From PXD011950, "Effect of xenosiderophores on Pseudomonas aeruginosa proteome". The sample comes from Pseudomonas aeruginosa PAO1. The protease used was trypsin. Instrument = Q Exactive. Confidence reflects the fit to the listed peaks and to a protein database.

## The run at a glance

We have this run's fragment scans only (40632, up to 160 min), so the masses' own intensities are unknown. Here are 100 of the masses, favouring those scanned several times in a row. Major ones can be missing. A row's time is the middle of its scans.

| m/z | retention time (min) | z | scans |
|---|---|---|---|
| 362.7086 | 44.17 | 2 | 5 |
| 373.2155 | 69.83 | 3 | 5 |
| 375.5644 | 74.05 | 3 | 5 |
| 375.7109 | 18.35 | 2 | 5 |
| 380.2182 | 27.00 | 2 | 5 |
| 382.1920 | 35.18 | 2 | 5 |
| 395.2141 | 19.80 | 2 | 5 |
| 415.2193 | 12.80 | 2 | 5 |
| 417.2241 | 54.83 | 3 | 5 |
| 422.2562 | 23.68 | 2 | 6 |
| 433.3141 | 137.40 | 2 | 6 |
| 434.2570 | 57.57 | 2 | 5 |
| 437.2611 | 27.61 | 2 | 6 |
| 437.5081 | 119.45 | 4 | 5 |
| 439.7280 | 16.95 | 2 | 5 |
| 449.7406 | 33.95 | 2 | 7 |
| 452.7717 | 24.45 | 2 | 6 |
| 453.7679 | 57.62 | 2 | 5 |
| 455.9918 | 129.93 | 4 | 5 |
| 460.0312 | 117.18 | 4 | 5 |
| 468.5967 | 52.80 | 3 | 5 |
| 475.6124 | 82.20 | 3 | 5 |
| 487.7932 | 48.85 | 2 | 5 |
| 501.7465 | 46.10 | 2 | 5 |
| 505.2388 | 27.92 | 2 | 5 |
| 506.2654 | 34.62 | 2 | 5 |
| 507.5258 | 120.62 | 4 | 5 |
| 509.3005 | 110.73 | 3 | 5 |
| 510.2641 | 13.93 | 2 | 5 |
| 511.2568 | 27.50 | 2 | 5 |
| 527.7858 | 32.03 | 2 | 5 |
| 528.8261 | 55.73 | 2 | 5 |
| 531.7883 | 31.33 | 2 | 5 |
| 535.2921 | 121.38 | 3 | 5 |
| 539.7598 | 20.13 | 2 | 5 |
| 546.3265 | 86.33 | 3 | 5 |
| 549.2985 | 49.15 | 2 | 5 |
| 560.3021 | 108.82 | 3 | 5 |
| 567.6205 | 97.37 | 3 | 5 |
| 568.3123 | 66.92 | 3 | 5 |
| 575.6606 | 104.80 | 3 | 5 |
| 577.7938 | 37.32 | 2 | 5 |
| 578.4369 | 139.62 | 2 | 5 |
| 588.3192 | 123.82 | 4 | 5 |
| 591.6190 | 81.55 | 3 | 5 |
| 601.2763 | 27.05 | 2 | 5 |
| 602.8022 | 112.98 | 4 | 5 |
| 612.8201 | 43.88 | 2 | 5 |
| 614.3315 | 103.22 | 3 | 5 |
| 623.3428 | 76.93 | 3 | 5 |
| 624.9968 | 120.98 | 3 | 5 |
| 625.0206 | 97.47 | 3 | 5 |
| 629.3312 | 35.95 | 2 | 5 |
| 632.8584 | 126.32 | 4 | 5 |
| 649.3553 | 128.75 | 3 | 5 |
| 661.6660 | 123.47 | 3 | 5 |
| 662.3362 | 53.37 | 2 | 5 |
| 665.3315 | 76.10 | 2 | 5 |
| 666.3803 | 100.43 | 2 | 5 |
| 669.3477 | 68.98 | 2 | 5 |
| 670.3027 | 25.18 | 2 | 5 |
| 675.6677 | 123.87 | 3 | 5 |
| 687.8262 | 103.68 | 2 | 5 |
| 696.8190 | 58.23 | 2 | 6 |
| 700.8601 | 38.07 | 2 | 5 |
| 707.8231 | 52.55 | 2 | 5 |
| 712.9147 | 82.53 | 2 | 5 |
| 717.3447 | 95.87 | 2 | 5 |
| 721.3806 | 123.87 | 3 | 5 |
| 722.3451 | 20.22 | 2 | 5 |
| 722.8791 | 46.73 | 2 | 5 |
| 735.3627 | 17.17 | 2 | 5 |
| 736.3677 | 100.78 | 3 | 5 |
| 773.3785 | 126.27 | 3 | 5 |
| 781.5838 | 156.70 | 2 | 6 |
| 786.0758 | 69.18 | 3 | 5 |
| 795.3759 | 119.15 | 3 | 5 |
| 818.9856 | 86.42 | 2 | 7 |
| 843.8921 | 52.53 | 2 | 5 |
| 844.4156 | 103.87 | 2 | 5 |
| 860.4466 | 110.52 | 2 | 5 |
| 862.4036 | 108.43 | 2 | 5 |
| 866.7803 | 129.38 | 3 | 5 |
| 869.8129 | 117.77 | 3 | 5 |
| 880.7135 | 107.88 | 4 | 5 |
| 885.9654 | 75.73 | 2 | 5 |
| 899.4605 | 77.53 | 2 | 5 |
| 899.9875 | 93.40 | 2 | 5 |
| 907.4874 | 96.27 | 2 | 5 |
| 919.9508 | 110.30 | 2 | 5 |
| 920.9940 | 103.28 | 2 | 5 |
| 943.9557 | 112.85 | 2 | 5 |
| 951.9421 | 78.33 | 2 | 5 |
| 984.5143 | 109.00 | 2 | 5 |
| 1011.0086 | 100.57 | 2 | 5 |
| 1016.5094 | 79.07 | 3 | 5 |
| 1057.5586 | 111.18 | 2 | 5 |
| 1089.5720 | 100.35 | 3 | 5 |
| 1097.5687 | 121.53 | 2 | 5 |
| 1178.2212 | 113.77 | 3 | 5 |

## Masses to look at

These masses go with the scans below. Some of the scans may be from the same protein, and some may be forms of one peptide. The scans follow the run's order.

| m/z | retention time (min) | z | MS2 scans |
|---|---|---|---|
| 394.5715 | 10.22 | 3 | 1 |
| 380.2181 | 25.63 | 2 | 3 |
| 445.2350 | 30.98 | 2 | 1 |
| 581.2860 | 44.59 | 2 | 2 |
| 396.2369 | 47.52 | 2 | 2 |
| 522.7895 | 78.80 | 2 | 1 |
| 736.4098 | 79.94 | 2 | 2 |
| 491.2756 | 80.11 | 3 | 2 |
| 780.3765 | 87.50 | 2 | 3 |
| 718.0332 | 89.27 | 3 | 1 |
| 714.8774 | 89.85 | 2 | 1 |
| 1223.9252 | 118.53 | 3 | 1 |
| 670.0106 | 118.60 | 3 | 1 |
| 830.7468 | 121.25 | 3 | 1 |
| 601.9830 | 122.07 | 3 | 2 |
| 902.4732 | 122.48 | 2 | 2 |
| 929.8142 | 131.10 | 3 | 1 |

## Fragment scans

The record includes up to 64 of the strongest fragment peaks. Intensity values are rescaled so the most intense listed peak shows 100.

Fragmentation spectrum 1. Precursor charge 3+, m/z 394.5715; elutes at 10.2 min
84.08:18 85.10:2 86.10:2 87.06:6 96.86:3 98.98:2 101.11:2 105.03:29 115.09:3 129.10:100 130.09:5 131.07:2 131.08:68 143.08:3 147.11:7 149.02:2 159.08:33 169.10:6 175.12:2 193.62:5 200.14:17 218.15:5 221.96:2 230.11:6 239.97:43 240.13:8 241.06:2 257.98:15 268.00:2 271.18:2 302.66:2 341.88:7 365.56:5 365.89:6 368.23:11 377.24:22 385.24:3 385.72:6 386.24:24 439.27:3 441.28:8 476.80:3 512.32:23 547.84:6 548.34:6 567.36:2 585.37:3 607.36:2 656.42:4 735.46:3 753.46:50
Candidate: SAAAKPAAKPAAK
Confidence: almost certain, 99%
Interpreted peaks:
84.08  imm(K-NH3)
101.11  imm(K)
115.09  AA-CO internal
129.10  y(1)-H2O
130.09  y(1)-NH3
131.08  a(2)
143.08  AA internal
147.11  y(1)
159.08  b(2)
169.10  PA internal
193.62  y(4)^2+
200.14  y(2)-H2O
218.15  y(2)
230.11  b(3)
240.13  PAA internal
271.18  y(3)-H2O
341.88  y(11)^3+
365.56  y(12)^3+
365.89  y(12)^3+ isotope
368.23  y(4)-H2O
377.24  y(8)^2+
386.24  y(4)
441.28  y(9)^2+
476.80  y(10)^2+
512.32  y(11)^2+
547.84  y(12)^2+
548.34  y(12)^2+ isotope
585.37  y(6)
656.42  y(7)
753.46  y(8)

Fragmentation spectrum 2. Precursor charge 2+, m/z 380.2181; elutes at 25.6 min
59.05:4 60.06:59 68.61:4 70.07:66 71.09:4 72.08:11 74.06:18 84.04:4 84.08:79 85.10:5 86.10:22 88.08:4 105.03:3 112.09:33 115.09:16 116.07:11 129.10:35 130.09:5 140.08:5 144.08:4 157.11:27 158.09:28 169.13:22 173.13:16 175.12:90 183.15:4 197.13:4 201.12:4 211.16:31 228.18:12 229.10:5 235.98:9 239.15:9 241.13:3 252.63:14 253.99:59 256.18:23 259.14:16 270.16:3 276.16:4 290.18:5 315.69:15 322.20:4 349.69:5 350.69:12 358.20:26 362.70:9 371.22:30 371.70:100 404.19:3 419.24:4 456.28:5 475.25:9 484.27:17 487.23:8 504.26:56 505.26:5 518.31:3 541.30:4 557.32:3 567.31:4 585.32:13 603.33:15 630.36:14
Candidate: not identified

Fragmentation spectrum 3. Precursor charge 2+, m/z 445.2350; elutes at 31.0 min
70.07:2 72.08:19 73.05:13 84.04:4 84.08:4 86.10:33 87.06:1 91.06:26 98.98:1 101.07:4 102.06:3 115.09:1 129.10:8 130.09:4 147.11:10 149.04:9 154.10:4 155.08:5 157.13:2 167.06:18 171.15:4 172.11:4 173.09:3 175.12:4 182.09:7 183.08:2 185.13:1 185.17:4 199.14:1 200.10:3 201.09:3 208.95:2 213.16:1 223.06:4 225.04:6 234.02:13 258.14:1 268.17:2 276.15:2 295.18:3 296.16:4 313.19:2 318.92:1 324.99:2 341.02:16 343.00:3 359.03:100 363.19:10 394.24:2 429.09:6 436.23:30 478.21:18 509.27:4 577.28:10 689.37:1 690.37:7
Candidate: QALVDSEK
Confidence: almost certain, 99%
Interpreted peaks:
72.08  imm(V)
84.04  imm(E-H2O)
84.08  imm(K-NH3)
86.10  imm(L/I)
101.07  a(1)
102.06  imm(E)
129.10  y(1)-H2O
130.09  y(1)-NH3
147.11  y(1)
172.11  a(2)
182.09  b(2)-H2O
183.08  b(2)-NH3
200.10  b(2)
258.14  y(2)-H2O
276.15  y(2)
295.18  b(3)-H2O
296.16  b(3)-NH3
313.19  b(3)
363.19  y(3)
394.24  b(4)-H2O
436.23  precursor-H2O^2+
478.21  y(4)
509.27  b(5)-H2O
577.28  y(5)
690.37  y(6)

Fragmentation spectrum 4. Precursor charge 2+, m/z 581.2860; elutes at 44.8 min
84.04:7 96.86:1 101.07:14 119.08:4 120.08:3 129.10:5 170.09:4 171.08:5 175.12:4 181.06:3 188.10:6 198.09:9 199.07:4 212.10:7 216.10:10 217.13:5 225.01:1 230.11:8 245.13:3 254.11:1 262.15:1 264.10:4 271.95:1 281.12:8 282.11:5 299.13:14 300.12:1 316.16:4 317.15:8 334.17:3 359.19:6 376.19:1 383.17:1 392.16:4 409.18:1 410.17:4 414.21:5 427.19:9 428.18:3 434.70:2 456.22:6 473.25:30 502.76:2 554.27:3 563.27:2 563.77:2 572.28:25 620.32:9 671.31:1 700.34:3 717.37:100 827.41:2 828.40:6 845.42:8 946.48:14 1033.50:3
Candidate: QSTQPFPNSR
Confidence: almost certain, 99%
Interpreted peaks:
84.04  imm(Q-NH3)
101.07  a(1)
120.08  imm(F)
175.12  y(1)
188.10  a(2)
198.09  b(2)-H2O
199.07  b(2)-NH3
212.10  PN internal
216.10  b(2)
217.13  PF-CO internal
230.11  TQ internal
245.13  PF internal
262.15  y(2)
299.13  b(3)-H2O
300.12  b(3)-NH3
317.15  b(3)
359.19  y(6)^2+
376.19  y(3)
414.21  y(7)-H2O^2+
427.19  b(4)-H2O
428.18  b(4)-NH3
456.22  y(4)-NH3
473.25  y(4)
572.28  precursor-H2O^2+
620.32  y(5)
671.31  b(6)-H2O
700.34  y(6)-NH3
717.37  y(6)
827.41  y(7)-H2O
828.40  y(7)-NH3
845.42  y(7)
946.48  y(8)
1033.50  y(9)

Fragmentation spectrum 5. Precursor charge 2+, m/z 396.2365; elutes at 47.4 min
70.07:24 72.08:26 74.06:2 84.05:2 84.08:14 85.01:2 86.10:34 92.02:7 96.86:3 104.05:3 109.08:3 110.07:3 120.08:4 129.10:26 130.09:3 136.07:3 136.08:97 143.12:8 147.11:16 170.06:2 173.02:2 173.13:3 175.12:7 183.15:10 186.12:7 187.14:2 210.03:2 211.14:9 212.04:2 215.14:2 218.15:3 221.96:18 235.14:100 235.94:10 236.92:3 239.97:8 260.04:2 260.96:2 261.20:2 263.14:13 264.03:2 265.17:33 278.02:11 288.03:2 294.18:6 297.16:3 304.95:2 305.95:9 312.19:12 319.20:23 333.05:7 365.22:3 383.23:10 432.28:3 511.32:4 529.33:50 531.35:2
Candidate: YVPLTAK
Confidence: almost certain, 99%
Interpreted peaks:
70.07  imm(P)
72.08  imm(V)
74.06  imm(T)
84.08  imm(K-NH3)
86.10  imm(L/I)
129.10  y(1)-H2O
130.09  y(1)-NH3
136.08  imm(Y)
147.11  y(1)
183.15  PL-CO internal
187.14  LT-CO internal
211.14  PL internal
215.14  LT internal
218.15  y(2)
235.14  a(2)
263.14  b(2)
265.17  y(5)^2+
294.18  PLT-H2O internal
312.19  PLT internal
319.20  y(3)
383.23  PLTA internal
432.28  y(4)
511.32  y(5)-H2O
529.33  y(5)

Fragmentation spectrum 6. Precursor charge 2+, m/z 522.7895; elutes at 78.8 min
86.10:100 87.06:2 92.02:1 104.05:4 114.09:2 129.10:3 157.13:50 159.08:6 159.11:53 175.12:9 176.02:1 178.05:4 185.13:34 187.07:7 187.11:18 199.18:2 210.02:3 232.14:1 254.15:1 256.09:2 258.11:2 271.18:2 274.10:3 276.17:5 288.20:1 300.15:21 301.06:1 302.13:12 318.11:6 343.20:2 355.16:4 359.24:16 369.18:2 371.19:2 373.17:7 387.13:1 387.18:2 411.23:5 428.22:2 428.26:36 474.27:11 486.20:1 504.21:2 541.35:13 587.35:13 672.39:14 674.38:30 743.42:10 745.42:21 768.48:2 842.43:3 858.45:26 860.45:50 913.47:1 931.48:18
Candidate: LADASLDALR
Confidence: almost certain, 99%
Interpreted peaks:
86.10  imm(L/I)
157.13  a(2)
159.08  AS internal
175.12  y(1)
185.13  b(2)
187.07  AD internal
256.09  DAS-H2O internal
258.11  ADA internal
271.18  y(2)-NH3
274.10  DAS internal
288.20  y(2)
300.15  b(3)
343.20  a(4)
359.24  y(3)
371.19  b(4)
387.18  DASL internal
474.27  y(4)
587.35  y(5)
674.38  y(6)
745.42  y(7)
842.43  y(8)-H2O
860.45  y(8)
913.47  y(9)-H2O
931.48  y(9)
Looks chimeric with: SVDAMIPVGR, 2+, precursor 522.78. Ions: b(2) 187.11, y(2) 232.14, b(3) 302.13, b(4) 373.17, y(4) 428.26, b(5) 504.21, y(5) 541.35, y(6) 672.39, y(7) 743.42, y(8) 858.45

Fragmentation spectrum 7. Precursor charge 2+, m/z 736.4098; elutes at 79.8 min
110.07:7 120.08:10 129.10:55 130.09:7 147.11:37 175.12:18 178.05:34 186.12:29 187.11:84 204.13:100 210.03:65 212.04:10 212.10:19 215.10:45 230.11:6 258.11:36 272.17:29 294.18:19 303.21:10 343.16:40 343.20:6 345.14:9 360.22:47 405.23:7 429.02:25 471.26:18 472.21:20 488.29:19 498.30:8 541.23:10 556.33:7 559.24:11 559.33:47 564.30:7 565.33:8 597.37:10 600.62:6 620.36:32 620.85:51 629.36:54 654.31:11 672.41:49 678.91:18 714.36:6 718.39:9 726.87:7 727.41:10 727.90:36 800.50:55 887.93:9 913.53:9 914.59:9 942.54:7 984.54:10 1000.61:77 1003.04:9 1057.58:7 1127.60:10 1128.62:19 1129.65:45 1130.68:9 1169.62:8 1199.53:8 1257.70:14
Candidate: DVQESLKLAQGVGK
Confidence: almost certain, 99%
Interpreted peaks:
129.10  y(1)-H2O
130.09  y(1)-NH3
147.11  y(1)
186.12  y(2)-H2O
187.11  a(2)
204.13  y(2)
215.10  b(2)
230.11  QE-CO internal
258.11  QE internal
303.21  y(3)
343.16  b(3)
343.20  y(4)-NH3
345.14  QES internal
360.22  y(4)
471.26  y(5)-NH3
472.21  b(4)
488.29  y(5)
541.23  b(5)-H2O
556.33  y(11)-H2O^2+
559.24  b(5)
559.33  y(6)
565.33  y(11)^2+
620.36  y(12)-H2O^2+
620.85  y(12)-NH3^2+
629.36  y(12)^2+
654.31  b(6)-H2O
672.41  y(7)
678.91  y(13)^2+
727.41  precursor-H2O^2+
727.90  precursor-NH3^2+
800.50  y(8)
984.54  b(9)
1000.61  y(10)
1129.65  y(11)
1169.62  b(11)
1257.70  y(12)

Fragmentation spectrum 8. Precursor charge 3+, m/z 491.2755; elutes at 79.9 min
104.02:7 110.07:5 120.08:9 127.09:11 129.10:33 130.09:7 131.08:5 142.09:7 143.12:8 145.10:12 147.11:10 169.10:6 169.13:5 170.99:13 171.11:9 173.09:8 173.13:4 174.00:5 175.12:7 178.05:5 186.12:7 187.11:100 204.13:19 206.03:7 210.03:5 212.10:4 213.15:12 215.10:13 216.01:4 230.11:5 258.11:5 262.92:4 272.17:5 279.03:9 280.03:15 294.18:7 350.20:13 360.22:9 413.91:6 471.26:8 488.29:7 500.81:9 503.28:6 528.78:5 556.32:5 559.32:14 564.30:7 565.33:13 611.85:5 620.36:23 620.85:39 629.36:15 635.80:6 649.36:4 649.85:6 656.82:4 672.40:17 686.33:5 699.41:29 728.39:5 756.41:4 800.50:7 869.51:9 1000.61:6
The same neutral mass as scan 7, at another charge and at about the same time. The peaks in common include scan 7's y(4), y(5), y(6), y(7), y(8), y(10), y(11)^2+ and y(12)^2+.
Candidate: DVQESLKLAQGVGK
Confidence: almost certain, 99%
Interpreted peaks:
129.10  y(1)-H2O
130.09  y(1)-NH3
147.11  y(1)
186.12  y(2)-H2O
187.11  a(2)
204.13  y(2)
215.10  b(2)
230.11  QE-CO internal
258.11  QE internal
360.22  y(4)
471.26  y(5)-NH3
488.29  y(5)
500.81  y(10)^2+
556.32  y(11)-H2O^2+
559.32  y(6)
565.33  y(11)^2+
620.36  y(12)-H2O^2+
620.85  y(12)-NH3^2+
629.36  y(12)^2+
672.40  y(7)
800.50  y(8)
1000.61  y(10)

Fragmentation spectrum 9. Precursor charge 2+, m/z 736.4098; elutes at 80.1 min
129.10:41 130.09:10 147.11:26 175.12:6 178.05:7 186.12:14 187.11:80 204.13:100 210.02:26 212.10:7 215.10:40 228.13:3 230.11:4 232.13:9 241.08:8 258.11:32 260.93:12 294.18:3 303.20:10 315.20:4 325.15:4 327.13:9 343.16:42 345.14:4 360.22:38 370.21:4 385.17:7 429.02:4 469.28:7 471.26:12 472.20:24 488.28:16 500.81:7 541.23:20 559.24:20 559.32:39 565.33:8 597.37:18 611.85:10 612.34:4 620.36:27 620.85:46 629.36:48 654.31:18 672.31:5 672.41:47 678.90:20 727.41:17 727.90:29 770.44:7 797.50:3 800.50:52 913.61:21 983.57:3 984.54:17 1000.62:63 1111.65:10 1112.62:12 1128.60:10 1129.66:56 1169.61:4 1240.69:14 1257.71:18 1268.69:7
Same precursor as scan 7 and at about the same time. Recurring here: scan 7's y(7), y(8), y(10), y(11), y(11)^2+, y(12), y(12)^2+ and y(13)^2+.
Candidate: DVQESLKLAQGVGK
Confidence: almost certain, 99%
Interpreted peaks:
129.10  y(1)-H2O
130.09  y(1)-NH3
147.11  y(1)
186.12  y(2)-H2O
187.11  a(2)
204.13  y(2)
215.10  b(2)
228.13  VQ internal
230.11  QE-CO internal
258.11  QE internal
303.20  y(3)
325.15  b(3)-H2O
327.13  QES-H2O internal
343.16  b(3)
345.14  QES internal
360.22  y(4)
370.21  LAQG internal
471.26  y(5)-NH3
472.20  b(4)
488.28  y(5)
500.81  y(10)^2+
541.23  b(5)-H2O
559.24  b(5)
559.32  y(6)
565.33  y(11)^2+
620.36  y(12)-H2O^2+
620.85  y(12)-NH3^2+
629.36  y(12)^2+
654.31  b(6)-H2O
672.41  y(7)
678.90  y(13)^2+
727.41  precursor-H2O^2+
727.90  precursor-NH3^2+
800.50  y(8)
984.54  b(9)
1000.62  y(10)
1111.65  y(11)-H2O
1112.62  y(11)-NH3
1129.66  y(11)
1169.61  b(11)
1240.69  y(12)-NH3
1257.71  y(12)
1268.69  b(12)

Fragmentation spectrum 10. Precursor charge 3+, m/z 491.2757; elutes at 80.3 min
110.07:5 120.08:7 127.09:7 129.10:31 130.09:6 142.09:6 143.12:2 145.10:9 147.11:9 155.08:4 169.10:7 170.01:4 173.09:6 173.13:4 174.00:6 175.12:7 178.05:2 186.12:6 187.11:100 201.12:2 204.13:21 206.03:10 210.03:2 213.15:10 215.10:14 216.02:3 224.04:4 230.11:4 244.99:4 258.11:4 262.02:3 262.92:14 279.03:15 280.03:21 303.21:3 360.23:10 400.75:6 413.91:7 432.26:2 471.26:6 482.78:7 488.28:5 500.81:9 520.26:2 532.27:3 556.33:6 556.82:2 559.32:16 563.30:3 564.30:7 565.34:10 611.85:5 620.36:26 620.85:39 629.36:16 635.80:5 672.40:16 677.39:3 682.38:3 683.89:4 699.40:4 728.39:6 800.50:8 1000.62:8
The same neutral mass as scan 7, at another charge. Shared peaks include that scan's y(4), y(5), y(6), y(7), y(8), y(10), y(11)^2+ and y(12)^2+.
Candidate: DVQESLKLAQGVGK
Confidence: almost certain, 99%
Interpreted peaks:
129.10  y(1)-H2O
130.09  y(1)-NH3
147.11  y(1)
173.13  SL-CO internal
186.12  y(2)-H2O
187.11  a(2)
201.12  SL internal
204.13  y(2)
215.10  b(2)
230.11  QE-CO internal
258.11  QE internal
303.21  y(3)
360.23  y(4)
400.75  y(8)^2+
471.26  y(5)-NH3
488.28  y(5)
500.81  y(10)^2+
556.33  y(11)-H2O^2+
556.82  y(11)-NH3^2+
559.32  y(6)
565.34  y(11)^2+
620.36  y(12)-H2O^2+
620.85  y(12)-NH3^2+
629.36  y(12)^2+
672.40  y(7)
800.50  y(8)
1000.62  y(10)

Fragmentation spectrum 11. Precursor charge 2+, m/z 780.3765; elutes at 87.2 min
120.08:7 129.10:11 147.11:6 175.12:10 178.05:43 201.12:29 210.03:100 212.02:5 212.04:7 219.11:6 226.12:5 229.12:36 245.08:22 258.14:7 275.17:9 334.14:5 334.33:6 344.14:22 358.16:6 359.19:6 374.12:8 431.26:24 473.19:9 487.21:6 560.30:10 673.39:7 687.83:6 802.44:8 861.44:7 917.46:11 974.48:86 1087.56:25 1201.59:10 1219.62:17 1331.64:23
Candidate: none found

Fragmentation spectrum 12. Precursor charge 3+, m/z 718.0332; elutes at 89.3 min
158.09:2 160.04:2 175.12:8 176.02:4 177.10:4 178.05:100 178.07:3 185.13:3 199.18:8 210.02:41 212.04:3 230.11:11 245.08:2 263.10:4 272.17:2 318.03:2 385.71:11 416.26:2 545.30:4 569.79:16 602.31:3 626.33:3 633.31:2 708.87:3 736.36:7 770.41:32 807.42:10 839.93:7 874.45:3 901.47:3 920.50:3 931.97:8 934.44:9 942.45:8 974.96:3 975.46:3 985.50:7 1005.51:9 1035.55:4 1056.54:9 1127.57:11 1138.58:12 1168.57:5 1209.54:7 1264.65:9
Candidate: AAFDELQLHAASQPQEVAAR
Confidence: almost certain, 99%
Interpreted peaks:
158.09  y(1)-NH3
175.12  y(1)
230.11  AAS internal
385.71  y(7)^2+
416.26  y(4)
545.30  y(5)
770.41  y(7)
874.45  y(16)^2+
931.97  y(17)^2+
985.50  y(9)
1005.51  y(18)^2+
1056.54  y(10)
1127.57  y(11)
1264.65  y(12)

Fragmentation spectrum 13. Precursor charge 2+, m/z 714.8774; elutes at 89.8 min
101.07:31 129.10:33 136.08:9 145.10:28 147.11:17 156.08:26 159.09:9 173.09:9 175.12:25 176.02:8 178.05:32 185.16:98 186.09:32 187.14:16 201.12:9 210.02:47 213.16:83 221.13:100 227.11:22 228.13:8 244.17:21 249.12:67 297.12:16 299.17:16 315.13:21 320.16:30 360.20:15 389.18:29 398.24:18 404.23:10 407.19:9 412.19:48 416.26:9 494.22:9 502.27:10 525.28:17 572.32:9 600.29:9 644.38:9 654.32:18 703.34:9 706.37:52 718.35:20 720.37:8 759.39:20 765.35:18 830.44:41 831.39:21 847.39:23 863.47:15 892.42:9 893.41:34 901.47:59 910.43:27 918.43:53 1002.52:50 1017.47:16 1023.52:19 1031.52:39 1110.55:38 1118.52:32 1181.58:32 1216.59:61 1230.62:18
Candidate: IVGQLAENAEAWK
Confidence: almost certain, 99%
Interpreted peaks:
101.07  imm(Q)
129.10  y(1)-H2O
147.11  y(1)
159.09  imm(W)
185.16  a(2)
213.16  b(2)
297.12  AEN-H2O internal
299.17  GQL internal
315.13  AEN internal
398.24  b(4)
404.23  y(3)
600.29  y(11)-NH3^2+
706.37  precursor-NH3^2+
718.35  y(6)
847.39  y(7)
918.43  y(8)
1031.52  y(9)
1216.59  y(11)
Looks chimeric with: TFASIQQEIGQAH, 2+, precursor 715.35. Ions: y(1) 156.08, y(2) 227.11, b(2) 249.12, b(3) 320.16, b(4) 407.19, y(4) 412.19, y(5) 525.28, y(6) 654.32, y(8) 910.43, y(9) 1023.52, y(10) 1110.55, y(11) 1181.58

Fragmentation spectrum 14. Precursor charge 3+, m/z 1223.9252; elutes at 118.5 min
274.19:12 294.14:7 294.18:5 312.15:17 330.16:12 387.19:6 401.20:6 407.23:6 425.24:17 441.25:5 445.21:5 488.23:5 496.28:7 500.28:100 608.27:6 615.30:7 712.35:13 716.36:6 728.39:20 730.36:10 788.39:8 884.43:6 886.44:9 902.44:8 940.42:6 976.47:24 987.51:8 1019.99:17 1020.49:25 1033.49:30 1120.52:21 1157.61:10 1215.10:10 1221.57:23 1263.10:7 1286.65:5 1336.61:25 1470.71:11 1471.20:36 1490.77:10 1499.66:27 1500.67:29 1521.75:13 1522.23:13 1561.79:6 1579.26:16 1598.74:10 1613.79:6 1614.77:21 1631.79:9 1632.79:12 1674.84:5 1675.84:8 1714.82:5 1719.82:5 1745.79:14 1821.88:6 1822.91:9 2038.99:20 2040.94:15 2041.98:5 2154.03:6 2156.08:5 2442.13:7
Candidate: EISLADTPTAFGGEKNPPVFVYDTSGPYTDPEVR
Confidence: highly likely, 90%
Interpreted peaks:
274.19  y(2)
294.18  PPV internal
312.15  b(3)-H2O
330.16  b(3)
387.19  SLAD internal
401.20  LADT internal
425.24  b(4)-H2O
441.25  PPVF internal
496.28  b(5)-H2O
500.28  y(4)
615.30  y(5)
712.35  b(7)-H2O
716.36  y(6)
730.36  b(7)
976.47  y(8)
1019.99  y(18)^2+
1020.49  y(18)^2+ isotope
1033.49  y(9)
1120.52  y(10)
1221.57  y(11)
1336.61  y(12)
1470.71  y(27)^2+
1499.66  y(13)
1500.67  y(13) isotope
1598.74  y(14)
1613.79  b(16)-H2O
1614.77  b(16)-NH3
1631.79  b(16)
1632.79  b(16) isotope
1745.79  y(15)
2038.99  y(18)

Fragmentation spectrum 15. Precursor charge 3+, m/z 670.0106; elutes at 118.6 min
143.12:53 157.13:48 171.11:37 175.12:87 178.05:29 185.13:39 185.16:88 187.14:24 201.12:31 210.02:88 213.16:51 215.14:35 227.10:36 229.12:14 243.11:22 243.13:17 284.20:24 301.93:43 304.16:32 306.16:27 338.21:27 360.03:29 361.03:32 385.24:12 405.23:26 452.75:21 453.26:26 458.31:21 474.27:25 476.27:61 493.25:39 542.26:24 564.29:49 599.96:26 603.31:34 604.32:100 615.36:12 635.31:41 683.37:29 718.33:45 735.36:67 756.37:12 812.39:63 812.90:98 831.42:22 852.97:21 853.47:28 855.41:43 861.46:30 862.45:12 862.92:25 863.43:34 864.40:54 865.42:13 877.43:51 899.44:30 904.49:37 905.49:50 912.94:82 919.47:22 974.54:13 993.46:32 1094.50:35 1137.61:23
Candidate: GIITPEMEYIAIRENMK
Confidence: highly likely, 90%
Interpreted peaks:
143.12  a(2)
171.11  b(2)
284.20  b(3)
385.24  b(4)
812.39  y(13)^2+
861.46  y(7)
862.92  y(14)^2+
863.43  y(14)^2+ isotope
919.47  y(15)^2+
974.54  y(8)
1137.61  y(9)

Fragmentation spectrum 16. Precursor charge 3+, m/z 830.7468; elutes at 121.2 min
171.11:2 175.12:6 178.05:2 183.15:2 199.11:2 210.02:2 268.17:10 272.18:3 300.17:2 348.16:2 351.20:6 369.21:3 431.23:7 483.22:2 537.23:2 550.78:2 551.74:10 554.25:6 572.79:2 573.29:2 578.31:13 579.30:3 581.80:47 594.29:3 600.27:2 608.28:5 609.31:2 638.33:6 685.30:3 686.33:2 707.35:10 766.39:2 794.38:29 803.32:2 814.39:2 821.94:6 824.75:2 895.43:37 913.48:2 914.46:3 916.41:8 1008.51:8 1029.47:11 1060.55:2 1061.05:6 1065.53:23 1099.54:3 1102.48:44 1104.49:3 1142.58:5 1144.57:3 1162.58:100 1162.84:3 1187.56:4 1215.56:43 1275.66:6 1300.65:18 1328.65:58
Candidate: WIDERGDTEILPGLTSEFGQAR
Confidence: almost certain, 99%
Interpreted peaks:
171.11  GL internal
175.12  y(1)
268.17  LPG internal
272.18  a(2)
300.17  b(2)
369.21  PGLT internal
431.23  y(4)
551.74  b(9)^2+
572.79  y(11)-H2O^2+
573.29  y(11)-NH3^2+
578.31  y(5)
581.80  y(11)^2+
608.28  b(10)^2+
638.33  y(12)^2+
707.35  y(6)
794.38  y(7)
824.75  precursor-H2O^3+
895.43  y(8)
1008.51  y(9)
1065.53  y(10)
1102.48  b(9)
1144.57  y(11)-H2O
1162.58  y(11)
1187.56  a(10)
1215.56  b(10)
1275.66  y(12)
1300.65  a(11)
1328.65  b(11)

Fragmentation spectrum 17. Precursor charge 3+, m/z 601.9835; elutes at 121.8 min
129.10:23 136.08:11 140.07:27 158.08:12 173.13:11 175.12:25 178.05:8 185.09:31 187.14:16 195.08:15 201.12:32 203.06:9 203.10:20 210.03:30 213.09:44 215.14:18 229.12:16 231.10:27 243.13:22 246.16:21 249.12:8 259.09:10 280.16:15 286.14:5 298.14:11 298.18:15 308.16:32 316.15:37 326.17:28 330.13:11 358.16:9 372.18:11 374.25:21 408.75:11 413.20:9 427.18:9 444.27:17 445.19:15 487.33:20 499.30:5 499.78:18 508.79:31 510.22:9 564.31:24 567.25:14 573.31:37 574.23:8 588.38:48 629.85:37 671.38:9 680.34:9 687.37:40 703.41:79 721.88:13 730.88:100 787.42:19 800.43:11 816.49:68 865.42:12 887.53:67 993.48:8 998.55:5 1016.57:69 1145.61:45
Candidate: ETISDLEEALDTLKAR
Confidence: almost certain, 99%
Interpreted peaks:
173.13  IS-CO internal
175.12  y(1)
187.14  TI-CO internal
201.12  IS internal
203.06  SD internal
203.10  a(2)
213.09  b(2)-H2O
215.14  TI internal
229.12  DL internal
231.10  b(2)
243.13  LE internal
246.16  y(2)
259.09  EE internal
298.14  ISD-H2O internal
316.15  ISD internal
326.17  b(3)-H2O
330.13  EEA internal
358.16  DLE internal
372.18  LEE internal
374.25  y(3)
408.75  y(7)^2+
413.20  b(4)-H2O
444.27  y(8)^2+
445.19  SDLE internal
487.33  y(4)
499.78  y(9)-H2O^2+
508.79  y(9)^2+
564.31  y(10)-H2O^2+
573.31  y(10)^2+
588.38  y(5)
629.85  y(11)^2+
687.37  y(12)^2+
703.41  y(6)
721.88  y(13)-H2O^2+
730.88  y(13)^2+
787.42  y(14)^2+
816.49  y(7)
887.53  y(8)
998.55  y(9)-H2O
1016.57  y(9)
1145.61  y(10)

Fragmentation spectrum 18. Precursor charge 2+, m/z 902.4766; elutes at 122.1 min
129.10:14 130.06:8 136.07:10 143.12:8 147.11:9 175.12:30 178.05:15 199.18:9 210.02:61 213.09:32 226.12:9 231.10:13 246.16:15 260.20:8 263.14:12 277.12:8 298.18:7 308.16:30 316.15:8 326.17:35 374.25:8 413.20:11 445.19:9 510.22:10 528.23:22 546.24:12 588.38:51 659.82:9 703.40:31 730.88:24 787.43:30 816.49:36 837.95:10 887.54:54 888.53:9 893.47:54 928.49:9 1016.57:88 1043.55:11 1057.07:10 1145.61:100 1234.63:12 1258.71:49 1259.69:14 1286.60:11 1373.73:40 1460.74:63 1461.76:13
The same neutral mass as scan 17, in a different charge state and at about the same time. Shared peaks include scan 17's y(5), y(6), y(7), y(8), y(9), y(10), y(13)^2+ and y(14)^2+.
Candidate: ETISDLEEALDTLKAR
Confidence: highly likely, 90%
Interpreted peaks:
175.12  y(1)
213.09  b(2)-H2O
231.10  b(2)
246.16  y(2)
316.15  ISD internal
326.17  b(3)-H2O
374.25  y(3)
413.20  b(4)-H2O
445.19  SDLE internal
528.23  b(5)-H2O
546.24  b(5)
588.38  y(5)
703.40  y(6)
730.88  y(13)^2+
787.43  y(14)^2+
816.49  y(7)
837.95  y(15)^2+
887.54  y(8)
893.47  precursor-H2O^2+
1016.57  y(9)
1145.61  y(10)
1258.71  y(11)
1373.73  y(12)
1460.74  y(13)

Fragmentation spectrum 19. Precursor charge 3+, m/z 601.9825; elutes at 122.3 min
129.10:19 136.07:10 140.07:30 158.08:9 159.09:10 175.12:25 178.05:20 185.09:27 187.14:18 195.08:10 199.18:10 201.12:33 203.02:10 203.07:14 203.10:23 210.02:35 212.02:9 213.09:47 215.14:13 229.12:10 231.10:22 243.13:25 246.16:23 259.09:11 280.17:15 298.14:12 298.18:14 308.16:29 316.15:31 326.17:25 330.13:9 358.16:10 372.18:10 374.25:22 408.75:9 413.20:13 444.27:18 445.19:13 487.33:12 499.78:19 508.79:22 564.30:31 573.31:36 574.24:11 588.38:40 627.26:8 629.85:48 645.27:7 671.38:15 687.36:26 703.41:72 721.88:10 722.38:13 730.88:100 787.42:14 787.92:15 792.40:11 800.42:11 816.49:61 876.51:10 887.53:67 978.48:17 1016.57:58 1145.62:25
The same precursor as scan 17. Recurring here: that scan's y(9), y(9)^2+, y(10), y(10)^2+, y(11)^2+, y(12)^2+, y(13)^2+ and y(14)^2+.
Candidate: ETISDLEEALDTLKAR
Confidence: almost certain, 99%
Interpreted peaks:
175.12  y(1)
187.14  TI-CO internal
201.12  IS internal
203.07  SD internal
203.10  a(2)
213.09  b(2)-H2O
215.14  TI internal
229.12  DL internal
231.10  b(2)
243.13  LE internal
246.16  y(2)
259.09  EE internal
298.14  ISD-H2O internal
316.15  ISD internal
326.17  b(3)-H2O
330.13  EEA internal
358.16  DLE internal
372.18  LEE internal
374.25  y(3)
408.75  y(7)^2+
413.20  b(4)-H2O
444.27  y(8)^2+
445.19  SDLE internal
487.33  y(4)
499.78  y(9)-H2O^2+
508.79  y(9)^2+
564.30  y(10)-H2O^2+
573.31  y(10)^2+
588.38  y(5)
629.85  y(11)^2+
687.36  y(12)^2+
703.41  y(6)
721.88  y(13)-H2O^2+
722.38  y(13)-H2O^2+ isotope
730.88  y(13)^2+
787.42  y(14)^2+
787.92  y(14)^2+ isotope
816.49  y(7)
887.53  y(8)
1016.57  y(9)
1145.62  y(10)

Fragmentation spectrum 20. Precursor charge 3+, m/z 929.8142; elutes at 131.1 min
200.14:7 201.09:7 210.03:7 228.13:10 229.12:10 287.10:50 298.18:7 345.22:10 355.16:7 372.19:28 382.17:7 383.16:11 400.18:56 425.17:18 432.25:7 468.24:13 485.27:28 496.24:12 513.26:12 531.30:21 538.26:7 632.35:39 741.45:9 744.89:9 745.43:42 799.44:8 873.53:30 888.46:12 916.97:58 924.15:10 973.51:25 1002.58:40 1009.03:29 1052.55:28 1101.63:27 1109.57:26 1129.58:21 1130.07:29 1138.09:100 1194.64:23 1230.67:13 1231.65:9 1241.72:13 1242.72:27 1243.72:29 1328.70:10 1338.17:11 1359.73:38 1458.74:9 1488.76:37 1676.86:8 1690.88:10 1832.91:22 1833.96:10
Candidate: IN[Deamidated]GNIGNSALGSSIEEEVEKLTWGIR
Confidence: highly likely, 85%
Interpreted peaks:
200.14  NI-CO internal
228.13  NI internal
229.12  b(2)
287.10  N[Deamidated]GN internal
345.22  y(3)
372.19  a(4)
382.17  b(4)-H2O
383.16  b(4)-NH3
400.18  b(4)
485.27  a(5)
496.24  b(5)-NH3
513.26  b(5)
531.30  y(4)
632.35  y(5)
744.89  y(12)^2+
745.43  y(6)
873.53  y(7)
888.46  y(15)^2+
916.97  y(16)^2+
973.51  y(17)^2+
1002.58  y(8)
1009.03  y(18)^2+
1052.55  y(19)^2+
1101.63  y(9)
1109.57  y(20)^2+
1129.58  y(21)-NH3^2+
1138.09  y(21)^2+
1230.67  y(10)
1359.73  y(11)
1488.76  y(12)

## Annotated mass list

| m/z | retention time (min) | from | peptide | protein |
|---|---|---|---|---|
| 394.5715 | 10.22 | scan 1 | SAAAKPAAKPAAK | algP |
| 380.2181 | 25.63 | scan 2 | no label | - |
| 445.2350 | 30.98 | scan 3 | QALVDSEK | algP |
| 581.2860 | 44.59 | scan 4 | QSTQPFPNSR | thiC |
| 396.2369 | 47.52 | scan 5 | YVPLTAK | thiC |
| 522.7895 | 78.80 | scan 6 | LADASLDALR | thiC |
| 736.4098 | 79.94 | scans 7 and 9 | DVQESLKLAQGVGK | algP |
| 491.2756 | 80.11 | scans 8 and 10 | DVQESLKLAQGVGK | algP |
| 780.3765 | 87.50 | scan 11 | no label | - |
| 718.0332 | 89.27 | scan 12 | AAFDELQLHAASQPQEVAAR | hprA |
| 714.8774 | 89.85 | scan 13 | IVGQLAENAEAWK | hprA |
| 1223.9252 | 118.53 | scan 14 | EISLADTPTAFGGEKNPPVFVYDTSGPYTDPEVR | thiC |
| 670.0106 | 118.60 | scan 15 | GIITPEMEYIAIRENMK | thiC |
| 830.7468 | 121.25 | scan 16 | WIDERGDTEILPGLTSEFGQAR | thiC |
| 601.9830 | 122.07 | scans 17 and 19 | ETISDLEEALDTLKAR | algP |
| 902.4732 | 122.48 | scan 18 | ETISDLEEALDTLKAR | algP |
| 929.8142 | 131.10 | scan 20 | IN[Deamidated]GNIGNSALGSSIEEEVEKLTWGIR | thiC |

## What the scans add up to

- Scans 1, 3, 7, 8, 9, 10, 17, 18 and 19: 4 peptides of Transcriptional regulatory protein AlgP (algP, P15276). These scans cover residues 32-39, 79-94, 108-121 and 278-290 of its 352 residues.
- Scans 4, 5, 6, 14, 15, 16 and 20: 7 peptides of Phosphomethylpyrimidine synthase (thiC, Q9HUJ2). These scans cover residues 18-27, 44-77, 91-122, 147-163, 228-253 and 332-338 of its 627 residues.
- Scans 12 and 13: 2 peptides of Glycerate dehydrogenase (hprA, Q9HVG5). These scans cover residues 27-46 and 300-312 of its 323 residues.